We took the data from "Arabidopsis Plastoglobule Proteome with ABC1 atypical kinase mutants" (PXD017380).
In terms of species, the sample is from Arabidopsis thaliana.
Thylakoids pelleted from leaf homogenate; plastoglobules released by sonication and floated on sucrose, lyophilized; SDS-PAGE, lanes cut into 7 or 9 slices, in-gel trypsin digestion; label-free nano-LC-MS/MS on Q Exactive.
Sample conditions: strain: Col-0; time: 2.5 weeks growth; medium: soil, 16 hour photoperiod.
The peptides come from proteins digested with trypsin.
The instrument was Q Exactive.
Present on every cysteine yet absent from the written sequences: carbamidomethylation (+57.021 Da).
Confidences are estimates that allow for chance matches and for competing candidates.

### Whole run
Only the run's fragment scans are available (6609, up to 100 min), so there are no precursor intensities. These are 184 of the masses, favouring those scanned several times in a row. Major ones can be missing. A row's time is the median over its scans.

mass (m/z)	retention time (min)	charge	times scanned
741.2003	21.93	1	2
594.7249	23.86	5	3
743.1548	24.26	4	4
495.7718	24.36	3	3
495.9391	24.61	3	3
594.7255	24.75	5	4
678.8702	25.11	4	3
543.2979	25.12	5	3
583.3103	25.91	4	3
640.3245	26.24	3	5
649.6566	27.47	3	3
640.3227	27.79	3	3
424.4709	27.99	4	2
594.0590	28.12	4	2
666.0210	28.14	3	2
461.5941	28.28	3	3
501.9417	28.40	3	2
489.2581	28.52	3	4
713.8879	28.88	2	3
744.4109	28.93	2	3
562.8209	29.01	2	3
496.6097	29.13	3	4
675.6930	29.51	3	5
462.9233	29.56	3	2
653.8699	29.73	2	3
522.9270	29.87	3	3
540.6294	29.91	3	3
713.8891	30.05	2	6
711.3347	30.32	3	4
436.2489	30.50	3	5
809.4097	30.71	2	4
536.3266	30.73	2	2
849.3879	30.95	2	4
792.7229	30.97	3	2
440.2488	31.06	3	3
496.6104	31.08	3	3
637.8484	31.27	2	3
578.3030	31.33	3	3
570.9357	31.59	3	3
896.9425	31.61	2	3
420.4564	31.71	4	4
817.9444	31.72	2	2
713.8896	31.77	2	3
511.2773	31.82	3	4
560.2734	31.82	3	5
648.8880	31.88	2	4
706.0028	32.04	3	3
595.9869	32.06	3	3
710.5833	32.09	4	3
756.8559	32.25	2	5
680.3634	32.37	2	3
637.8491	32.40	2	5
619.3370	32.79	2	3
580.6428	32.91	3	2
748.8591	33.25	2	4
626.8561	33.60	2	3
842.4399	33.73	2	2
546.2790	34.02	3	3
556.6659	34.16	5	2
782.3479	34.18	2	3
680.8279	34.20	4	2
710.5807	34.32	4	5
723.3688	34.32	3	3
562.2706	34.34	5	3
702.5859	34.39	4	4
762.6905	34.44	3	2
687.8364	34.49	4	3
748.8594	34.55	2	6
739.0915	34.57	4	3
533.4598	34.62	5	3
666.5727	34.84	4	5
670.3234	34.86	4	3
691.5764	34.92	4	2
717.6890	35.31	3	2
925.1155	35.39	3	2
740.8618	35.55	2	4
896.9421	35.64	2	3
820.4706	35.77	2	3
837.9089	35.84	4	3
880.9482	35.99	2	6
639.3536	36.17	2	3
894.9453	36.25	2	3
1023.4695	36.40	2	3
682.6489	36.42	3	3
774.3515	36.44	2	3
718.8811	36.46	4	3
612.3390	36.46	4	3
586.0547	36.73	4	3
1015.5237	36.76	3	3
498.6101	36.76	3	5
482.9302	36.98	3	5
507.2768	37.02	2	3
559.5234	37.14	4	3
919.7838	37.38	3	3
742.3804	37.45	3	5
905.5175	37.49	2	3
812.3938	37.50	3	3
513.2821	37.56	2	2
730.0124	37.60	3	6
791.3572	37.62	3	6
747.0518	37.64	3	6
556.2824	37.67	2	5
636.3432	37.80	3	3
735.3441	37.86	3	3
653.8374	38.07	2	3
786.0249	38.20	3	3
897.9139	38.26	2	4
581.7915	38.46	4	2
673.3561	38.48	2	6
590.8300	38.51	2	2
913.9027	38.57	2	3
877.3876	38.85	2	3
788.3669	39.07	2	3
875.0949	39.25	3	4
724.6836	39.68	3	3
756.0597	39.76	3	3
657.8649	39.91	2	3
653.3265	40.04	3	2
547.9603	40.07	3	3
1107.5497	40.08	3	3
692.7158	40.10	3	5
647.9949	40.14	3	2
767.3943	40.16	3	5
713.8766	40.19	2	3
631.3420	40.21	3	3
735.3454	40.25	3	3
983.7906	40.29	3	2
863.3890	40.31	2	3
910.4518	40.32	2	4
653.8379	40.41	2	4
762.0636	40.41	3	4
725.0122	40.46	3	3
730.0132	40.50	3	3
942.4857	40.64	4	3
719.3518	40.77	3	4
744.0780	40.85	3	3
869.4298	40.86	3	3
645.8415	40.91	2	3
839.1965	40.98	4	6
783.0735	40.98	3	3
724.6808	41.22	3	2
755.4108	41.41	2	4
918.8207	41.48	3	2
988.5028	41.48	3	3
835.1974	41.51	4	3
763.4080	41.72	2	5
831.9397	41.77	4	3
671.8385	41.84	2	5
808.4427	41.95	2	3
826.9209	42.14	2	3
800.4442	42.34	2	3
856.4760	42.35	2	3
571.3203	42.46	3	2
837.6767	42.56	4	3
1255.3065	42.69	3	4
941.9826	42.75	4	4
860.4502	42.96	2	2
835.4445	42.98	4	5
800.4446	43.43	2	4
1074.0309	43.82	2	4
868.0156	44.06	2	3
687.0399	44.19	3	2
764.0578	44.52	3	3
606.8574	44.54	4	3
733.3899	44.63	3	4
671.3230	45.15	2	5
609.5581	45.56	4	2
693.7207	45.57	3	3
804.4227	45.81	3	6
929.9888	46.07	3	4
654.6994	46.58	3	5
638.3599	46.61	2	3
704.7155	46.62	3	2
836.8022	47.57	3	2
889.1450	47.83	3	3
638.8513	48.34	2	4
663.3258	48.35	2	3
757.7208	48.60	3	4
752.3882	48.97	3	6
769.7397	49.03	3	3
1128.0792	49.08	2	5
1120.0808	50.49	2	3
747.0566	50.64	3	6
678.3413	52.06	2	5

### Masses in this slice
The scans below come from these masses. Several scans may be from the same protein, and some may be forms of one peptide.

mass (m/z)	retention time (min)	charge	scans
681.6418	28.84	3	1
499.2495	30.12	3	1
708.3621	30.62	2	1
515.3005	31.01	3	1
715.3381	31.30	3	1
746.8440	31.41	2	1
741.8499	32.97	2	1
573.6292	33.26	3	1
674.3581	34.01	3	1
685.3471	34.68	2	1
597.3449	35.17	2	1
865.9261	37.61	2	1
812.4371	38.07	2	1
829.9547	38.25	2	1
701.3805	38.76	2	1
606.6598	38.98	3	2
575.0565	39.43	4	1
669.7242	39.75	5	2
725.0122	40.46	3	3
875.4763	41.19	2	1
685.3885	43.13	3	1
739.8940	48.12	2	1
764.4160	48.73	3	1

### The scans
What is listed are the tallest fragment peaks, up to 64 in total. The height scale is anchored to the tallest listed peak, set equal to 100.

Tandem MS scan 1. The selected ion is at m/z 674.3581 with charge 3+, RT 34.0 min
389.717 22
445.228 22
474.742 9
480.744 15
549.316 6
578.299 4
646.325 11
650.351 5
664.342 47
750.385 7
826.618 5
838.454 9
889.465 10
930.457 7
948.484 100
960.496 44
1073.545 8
Peak assignments:
b8++: 445.228
y10++: 474.742
b9++: 480.744
b5: 549.316
y6: 578.299
b6-H2O: 646.325
b6: 664.342
y8: 750.385
b8: 889.465
y10: 948.484
b9: 960.496
Sequences that fit:
  NIHALDPQAIPTTAAMASAK - 0.90
Protein: Magnesium-chelatase subunit ChlH, chloroplastic (CHLH, Q9FNB0)

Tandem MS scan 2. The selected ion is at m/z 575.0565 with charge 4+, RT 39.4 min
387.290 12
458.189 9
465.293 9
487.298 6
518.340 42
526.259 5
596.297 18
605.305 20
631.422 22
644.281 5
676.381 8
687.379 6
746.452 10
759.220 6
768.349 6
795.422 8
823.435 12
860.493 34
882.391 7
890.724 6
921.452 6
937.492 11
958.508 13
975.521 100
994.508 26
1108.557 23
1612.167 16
Peak assignments: none
Sequences that fit: no peptide assigned

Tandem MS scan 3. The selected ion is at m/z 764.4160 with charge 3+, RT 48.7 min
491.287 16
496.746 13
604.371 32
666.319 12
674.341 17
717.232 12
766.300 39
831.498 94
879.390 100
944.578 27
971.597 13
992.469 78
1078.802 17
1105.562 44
Peak assignments:
y5: 491.287
b8++: 496.746
y6: 604.371
b11++: 674.341
b6: 766.300
y9: 831.498
b7: 879.390
y10: 944.578
b8: 992.469
b9: 1105.562
Sequences that fit:
  RDDSEYLLLNQLGGILGLSSK - 0.90
Protein: Protein TIC110, chloroplastic (TIC110, Q8LPR9)

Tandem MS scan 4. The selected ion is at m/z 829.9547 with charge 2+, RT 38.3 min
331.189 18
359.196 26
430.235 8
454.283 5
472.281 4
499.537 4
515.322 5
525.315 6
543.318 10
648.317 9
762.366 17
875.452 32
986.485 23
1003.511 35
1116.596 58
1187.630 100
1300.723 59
Peak assignments:
b4: 359.196
b5: 472.281
a6: 515.322
b6-H2O: 525.315
b6: 543.318
y6: 648.317
y7: 762.366
y8: 875.452
y9-NH3: 986.485
y9: 1003.511
y10: 1116.596
y11: 1187.630
y12: 1300.723
Sequences that fit:
  STGIIAIQLNSGDELK - 0.90
Protein: DNA gyrase subunit A, chloroplastic/mitochondrial (GYRA, Q9CAF6)

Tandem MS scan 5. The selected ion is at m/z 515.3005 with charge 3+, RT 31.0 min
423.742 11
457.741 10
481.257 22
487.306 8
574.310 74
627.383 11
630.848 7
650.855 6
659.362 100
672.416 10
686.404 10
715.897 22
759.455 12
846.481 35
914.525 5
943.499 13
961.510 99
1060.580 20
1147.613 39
Peak assignments:
y8++: 423.742
y9++: 481.257
y4: 487.306
y11++: 574.310
y12++: 630.848
y13-NH3++: 650.855
y13++: 659.362
y6: 672.416
y14++: 715.897
y7: 759.455
y8: 846.481
y9-H2O: 943.499
y9: 961.510
y10: 1060.580
y11: 1147.613
Sequences that fit:
  IIGISVDSSGKQALR - 0.99
Protein: Glycine dehydrogenase (decarboxylating) 1, mitochondrial (GLDP1, Q94B78)

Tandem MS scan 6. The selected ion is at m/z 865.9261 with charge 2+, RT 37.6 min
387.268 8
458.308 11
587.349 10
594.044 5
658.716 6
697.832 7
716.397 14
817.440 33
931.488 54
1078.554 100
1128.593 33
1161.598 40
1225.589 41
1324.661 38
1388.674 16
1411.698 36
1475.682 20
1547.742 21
Peak assignments:
y3: 387.268
y4: 458.308
y5: 587.349
y6: 716.397
y7: 817.440
y8: 931.488
y9: 1078.554
y10: 1225.589
y11-CH4SO: 1324.661
y12: 1475.682
Sequences that fit:
  ALASYM(+15.99)FNTEEALVR - 0.99
Protein: Chaperone protein ClpB3, chloroplastic (CLPB3, Q9LF37)

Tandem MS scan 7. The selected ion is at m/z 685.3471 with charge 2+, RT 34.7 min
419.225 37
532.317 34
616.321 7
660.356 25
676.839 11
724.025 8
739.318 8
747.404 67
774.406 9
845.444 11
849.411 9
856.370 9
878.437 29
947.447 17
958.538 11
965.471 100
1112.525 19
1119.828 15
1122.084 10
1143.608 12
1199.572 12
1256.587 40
Peak assignments:
y4: 419.225
y5: 532.317
y6: 660.356
prec-NH3++: 676.839
y7: 747.404
y8: 878.437
y9-H2O: 947.447
y9: 965.471
y10: 1112.525
y11: 1199.572
y12: 1256.587
Sequences that fit:
  LGSFSMSQLGQSK - 0.99
Protein: Magnesium-chelatase subunit ChlH, chloroplastic (CHLH, Q9FNB0)

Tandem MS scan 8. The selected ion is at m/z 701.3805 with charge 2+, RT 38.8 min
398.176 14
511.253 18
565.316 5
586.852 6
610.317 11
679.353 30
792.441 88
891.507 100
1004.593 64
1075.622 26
Peak assignments:
b6: 511.253
y4: 565.316
y10++: 586.852
b7: 610.317
y5: 679.353
y6: 792.441
y7: 891.507
y8: 1004.593
y9: 1075.622
Sequences that fit:
  GGDPALVLNNLYR - 0.99
Protein: DNA gyrase subunit A, chloroplastic/mitochondrial (GYRA, Q9CAF6)

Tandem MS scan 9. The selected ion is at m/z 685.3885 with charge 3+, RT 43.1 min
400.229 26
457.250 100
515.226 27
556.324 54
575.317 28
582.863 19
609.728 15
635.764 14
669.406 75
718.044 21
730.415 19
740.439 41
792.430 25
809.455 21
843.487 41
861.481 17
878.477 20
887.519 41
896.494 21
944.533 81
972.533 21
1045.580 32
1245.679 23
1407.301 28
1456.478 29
Peak assignments:
y4: 400.229
y5: 457.250
y6: 556.324
y7: 669.406
y8: 740.439
b8-NH3: 792.430
b8: 809.455
b9-H2O: 878.477
y9: 887.519
b9: 896.494
y10: 944.533
y11: 1045.580
y13: 1245.679
Sequences that fit:
  QPIVNSAVSLTGFALVGGPAR - 0.99
Protein: Magnesium-chelatase subunit ChlH, chloroplastic (CHLH, Q9FNB0)

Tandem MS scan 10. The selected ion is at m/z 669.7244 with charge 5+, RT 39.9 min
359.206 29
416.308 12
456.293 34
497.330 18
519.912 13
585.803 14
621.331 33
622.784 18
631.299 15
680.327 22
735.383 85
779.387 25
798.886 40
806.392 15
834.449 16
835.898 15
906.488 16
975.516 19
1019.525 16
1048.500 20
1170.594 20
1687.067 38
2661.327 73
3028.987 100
Peak assignments: none
Sequences that fit: unassigned

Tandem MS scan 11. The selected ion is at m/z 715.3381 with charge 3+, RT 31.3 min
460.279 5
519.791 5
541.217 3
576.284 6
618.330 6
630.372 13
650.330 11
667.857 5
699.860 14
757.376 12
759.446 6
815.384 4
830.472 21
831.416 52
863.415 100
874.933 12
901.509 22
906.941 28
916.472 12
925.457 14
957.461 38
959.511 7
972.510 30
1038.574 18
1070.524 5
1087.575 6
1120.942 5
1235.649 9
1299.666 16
Peak assignments:
y4: 460.279
y10++: 519.791
y13-CH4SO++: 618.330
y13++: 650.330
y14++: 699.860
y15++: 757.376
y7: 759.446
y8: 830.472
y17-CH4SO++: 831.416
y17++: 863.415
y18-CH4SO++: 874.933
y9: 901.509
y18++: 906.941
y19-CH4SO++: 925.457
y19++: 957.461
y10: 1038.574
y13-CH4SO: 1235.649
y13: 1299.666
Sequences that fit:
  TETSPDDVGGM(+15.99)HAAEGILTAR - 0.99
Protein: Pyruvate, phosphate dikinase 1, chloroplastic (PPDK, O23404)

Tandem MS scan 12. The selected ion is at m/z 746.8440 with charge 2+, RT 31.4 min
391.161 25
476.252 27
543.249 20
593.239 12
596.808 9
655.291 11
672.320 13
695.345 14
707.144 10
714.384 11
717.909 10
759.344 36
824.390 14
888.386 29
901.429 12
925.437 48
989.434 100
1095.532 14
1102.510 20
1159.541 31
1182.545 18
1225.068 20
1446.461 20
Peak assignments:
b4: 391.161
y9-NH3++: 543.249
y5-NH3: 655.291
y6-CH4SO: 695.345
y6: 759.344
y7-CH4SO: 824.390
y7: 888.386
y8-CH4SO: 925.437
y8: 989.434
y9: 1102.510
y10: 1159.541
Sequences that fit:
  FDAGLTESQM(+15.99)IQH - 0.85
  FDAGLTESQMIQH(+15.99) - 0.10
Protein: Glycine dehydrogenase (decarboxylating) 1, mitochondrial (GLDP1, Q94B78)

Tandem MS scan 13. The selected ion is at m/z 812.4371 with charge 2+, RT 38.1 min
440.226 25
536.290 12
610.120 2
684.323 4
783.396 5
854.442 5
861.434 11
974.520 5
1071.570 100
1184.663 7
Peak assignments:
b3: 440.226
y10++: 536.290
PLSEEQ internal: 684.323
y8: 861.434
y9: 974.520
y10: 1071.570
y11: 1184.663
Sequences that fit:
  IYYLPLSEEQVAAK - 0.90
Protein: SAP domain-containing protein (AXX17_At4g45060, A0A178V0X9)

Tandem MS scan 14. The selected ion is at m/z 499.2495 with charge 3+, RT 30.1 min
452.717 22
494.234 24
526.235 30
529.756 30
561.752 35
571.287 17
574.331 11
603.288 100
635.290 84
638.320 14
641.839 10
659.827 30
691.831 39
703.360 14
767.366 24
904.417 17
Peak assignments:
y8++: 452.717
y9-CH4SO++: 494.234
y9++: 526.235
y10-CH4SO++: 529.756
y10++: 561.752
y11-CH4SO++: 603.288
y11++: 635.290
y6: 638.320
y12-CH4SO++: 659.827
y12++: 691.831
y7: 767.366
Sequences that fit:
  ILFAM(+15.99)HELGM(+15.99)SSK - 0.99
Protein: DNA gyrase subunit A, chloroplastic/mitochondrial (GYRA, Q9CAF6)

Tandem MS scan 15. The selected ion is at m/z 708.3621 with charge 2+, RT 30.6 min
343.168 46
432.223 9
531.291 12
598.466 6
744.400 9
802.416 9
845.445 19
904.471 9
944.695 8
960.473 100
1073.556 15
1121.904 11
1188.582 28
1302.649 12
Peak assignments:
b3: 343.168
y3: 432.223
y4: 531.291
y6: 744.400
y7: 845.445
y8: 960.473
y9: 1073.556
y10: 1188.582
y11: 1302.649
Sequences that fit:
  LNDIDTNVVQER - 0.99
Protein: hypothetical protein (AT9943_LOCUS5207, A0A7G2E850)

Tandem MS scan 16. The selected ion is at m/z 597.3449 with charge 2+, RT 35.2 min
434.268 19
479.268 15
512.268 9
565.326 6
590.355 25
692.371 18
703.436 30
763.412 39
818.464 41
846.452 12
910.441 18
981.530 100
Peak assignments:
y4: 434.268
y6: 590.355
y7: 703.436
y8: 818.464
y9: 981.530
Sequences that fit:
  VLYDIGVVSTK - 0.99
Protein: Leucine--tRNA ligase, chloroplastic/mitochondrial (EMB2369, Q9XEA0)

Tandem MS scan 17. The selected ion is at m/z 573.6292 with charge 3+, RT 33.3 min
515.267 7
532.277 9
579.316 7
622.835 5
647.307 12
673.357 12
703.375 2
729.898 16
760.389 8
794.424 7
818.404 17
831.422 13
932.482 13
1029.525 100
Peak assignments:
y9++: 515.267
y4: 532.277
y10++: 579.316
y11++: 622.835
y5: 647.307
y12++: 673.357
y13++: 729.898
y6: 760.389
y14++: 794.424
y7: 831.422
y8: 932.482
y9: 1029.525
Sequences that fit:
  MEITSKPTALDELDR - 0.99
Protein: Chaperone protein ClpB3, chloroplastic (CLPB3, Q9LF37)

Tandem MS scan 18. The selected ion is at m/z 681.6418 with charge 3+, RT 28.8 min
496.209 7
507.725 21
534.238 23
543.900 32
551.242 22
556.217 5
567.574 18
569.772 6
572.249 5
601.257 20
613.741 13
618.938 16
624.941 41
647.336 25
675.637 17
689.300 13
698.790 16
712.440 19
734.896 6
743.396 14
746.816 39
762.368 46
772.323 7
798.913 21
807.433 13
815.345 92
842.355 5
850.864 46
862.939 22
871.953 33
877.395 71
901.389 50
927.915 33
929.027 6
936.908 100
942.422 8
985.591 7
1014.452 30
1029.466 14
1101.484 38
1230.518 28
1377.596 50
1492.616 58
Peak assignments:
y8++: 507.725
y9++: 551.242
y15+++: 601.257
y16+++: 624.941
y5: 647.336
prec-H2O+++: 675.637
y11++: 689.300
b13++: 698.790
y12++: 746.816
y6: 762.368
y13++: 815.345
y14-NH3++: 842.355
y14++: 850.864
y7: 877.395
y15++: 901.389
y16++: 936.908
b9: 942.422
y8: 1014.452
b10: 1029.466
y9: 1101.484
y10: 1230.518
y11: 1377.596
y12: 1492.616
Sequences that fit:
  GIATAHDFESHDDITEER - 0.99
Protein: Photosystem I P700 chlorophyll a apoprotein A2 (psaB, P56767)

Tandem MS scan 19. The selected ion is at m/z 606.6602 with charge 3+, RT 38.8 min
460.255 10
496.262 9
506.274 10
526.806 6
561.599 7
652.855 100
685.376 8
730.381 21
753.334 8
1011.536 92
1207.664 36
Peak assignments:
y4: 496.262
y9++: 506.274
y12++: 652.855
y9: 1011.536
y11: 1207.664
Sequences that fit:
  DIVDAPPVPALSFSPHR - 0.90
Protein: Probable glutamyl endopeptidase, chloroplastic (GEP, Q8VZF3)

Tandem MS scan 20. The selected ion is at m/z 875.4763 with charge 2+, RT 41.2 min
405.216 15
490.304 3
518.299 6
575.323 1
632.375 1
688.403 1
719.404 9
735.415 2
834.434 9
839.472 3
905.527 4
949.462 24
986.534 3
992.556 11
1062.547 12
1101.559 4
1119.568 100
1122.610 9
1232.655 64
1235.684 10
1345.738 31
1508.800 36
Peak assignments:
b3: 405.216
a4: 490.304
b4: 518.299
y6: 632.375
b6: 688.403
y7: 719.404
y8: 834.434
y9: 949.462
y10: 1062.547
b10-NH3: 1101.559
y11: 1119.568
y12: 1232.655
y13: 1345.738
y14: 1508.800
Sequences that fit:
  LQYLLGIDDSTATALR - 0.99
Protein: Protein TIC110, chloroplastic (TIC110, Q8LPR9)

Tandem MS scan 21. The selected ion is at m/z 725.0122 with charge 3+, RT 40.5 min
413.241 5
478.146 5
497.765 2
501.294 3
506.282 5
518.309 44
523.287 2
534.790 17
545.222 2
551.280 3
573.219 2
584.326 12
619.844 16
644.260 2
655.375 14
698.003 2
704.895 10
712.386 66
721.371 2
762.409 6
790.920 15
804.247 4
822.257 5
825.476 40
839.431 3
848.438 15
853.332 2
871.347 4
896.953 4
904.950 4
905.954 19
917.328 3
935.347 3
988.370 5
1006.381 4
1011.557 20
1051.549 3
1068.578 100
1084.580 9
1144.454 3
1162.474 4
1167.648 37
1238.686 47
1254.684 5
Peak assignments: none
Sequences that fit: not identified
Seems to contain ions of: AGSM(+15.99)DNGDGIAVGWLGHPVFR/3 at m/z 724.68, with y4 518.309, y6 712.386, y7 825.476, y8 1011.557, y9 1068.578, y10 1167.648, y11 1238.686

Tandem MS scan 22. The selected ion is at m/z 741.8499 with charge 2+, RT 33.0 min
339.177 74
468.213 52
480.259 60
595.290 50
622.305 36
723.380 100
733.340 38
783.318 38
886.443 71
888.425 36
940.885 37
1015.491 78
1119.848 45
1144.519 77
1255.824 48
Peak assignments:
b4: 468.213
y4: 480.259
y5: 595.290
y10++: 622.305
y6: 723.380
prec-NH3++: 733.340
y7: 886.443
b7: 888.425
y8: 1015.491
y9: 1144.519
Sequences that fit:
  (-17.03)-QQVEEYKDFASR - 0.99
Protein: Leucine--tRNA ligase, chloroplastic/mitochondrial (EMB2369, Q9XEA0)

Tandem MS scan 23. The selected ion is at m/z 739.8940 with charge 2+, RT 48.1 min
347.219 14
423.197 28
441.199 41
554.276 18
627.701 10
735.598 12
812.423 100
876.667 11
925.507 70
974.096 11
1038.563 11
Peak assignments:
b4: 441.199
b5: 554.276
y7: 812.423
y8: 925.507
y9: 1038.563
Sequences that fit:
  (-17.03)-QLSELISSYQSLK - 0.90
Protein: Magnesium-chelatase subunit ChlH, chloroplastic (CHLH, Q9FNB0)

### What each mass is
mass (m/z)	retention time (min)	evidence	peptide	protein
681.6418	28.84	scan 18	GIATAHDFESHDDITEER	psaB
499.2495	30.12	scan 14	ILFAM(+15.99)HELGM(+15.99)SSK	GYRA
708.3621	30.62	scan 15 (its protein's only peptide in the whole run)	LNDIDTNVVQER	hypothetical protein (A0A7G2E850) (rests on one peptide)
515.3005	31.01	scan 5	IIGISVDSSGKQALR	GLDP1
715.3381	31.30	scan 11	TETSPDDVGGM(+15.99)HAAEGILTAR	PPDK
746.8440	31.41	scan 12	FDAGLTESQM(+15.99)IQH (site uncertain)	GLDP1
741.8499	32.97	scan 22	(-17.03)-QQVEEYKDFASR	EMB2369
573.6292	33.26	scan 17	MEITSKPTALDELDR	CLPB3
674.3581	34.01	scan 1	NIHALDPQAIPTTAAMASAK	CHLH
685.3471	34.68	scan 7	LGSFSMSQLGQSK	CHLH
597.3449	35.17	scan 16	VLYDIGVVSTK	EMB2369
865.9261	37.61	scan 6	ALASYM(+15.99)FNTEEALVR	CLPB3
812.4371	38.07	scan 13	IYYLPLSEEQVAAK	SAP domain-containing protein (A0A178V0X9)
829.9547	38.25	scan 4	STGIIAIQLNSGDELK	GYRA
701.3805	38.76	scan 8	GGDPALVLNNLYR	GYRA
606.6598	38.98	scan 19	DIVDAPPVPALSFSPHR	GEP
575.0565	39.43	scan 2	no label	-
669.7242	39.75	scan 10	no label	-
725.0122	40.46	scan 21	no label	-
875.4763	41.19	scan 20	LQYLLGIDDSTATALR	TIC110
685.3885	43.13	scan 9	QPIVNSAVSLTGFALVGGPAR	CHLH
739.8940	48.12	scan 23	(-17.03)-QLSELISSYQSLK	CHLH
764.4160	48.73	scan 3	RDDSEYLLLNQLGGILGLSSK	TIC110

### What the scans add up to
- Scans 1, 7, 9 and 23: 4 peptides of Magnesium-chelatase subunit ChlH, chloroplastic (CHLH, Q9FNB0). These scans cover residues 181-193, 380-400, 738-750 and 987-1006 of its 1381 residues.
- Scans 3 and 20: 2 peptides of Protein TIC110, chloroplastic (TIC110, Q8LPR9). These scans cover residues 746-766 and 983-998 of its 1016 residues.
- Scans 4, 8 and 14: 3 peptides of DNA gyrase subunit A, chloroplastic/mitochondrial (GYRA, Q9CAF6). These scans cover residues 141-153, 405-417 and 730-745 of its 950 residues.
- Scans 5 and 12: 2 peptides of Glycine dehydrogenase (decarboxylating) 1, mitochondrial (GLDP1, Q94B78). These scans cover residues 125-137 and 368-382 of its 1037 residues.
- Scans 6 and 17: 2 peptides of Chaperone protein ClpB3, chloroplastic (CLPB3, Q9LF37). These scans cover residues 479-493 and 697-711 of its 968 residues.
- Scans 16 and 22: 2 peptides of Leucine--tRNA ligase, chloroplastic/mitochondrial (EMB2369, Q9XEA0). These scans cover residues 365-376 and 647-657 of its 973 residues.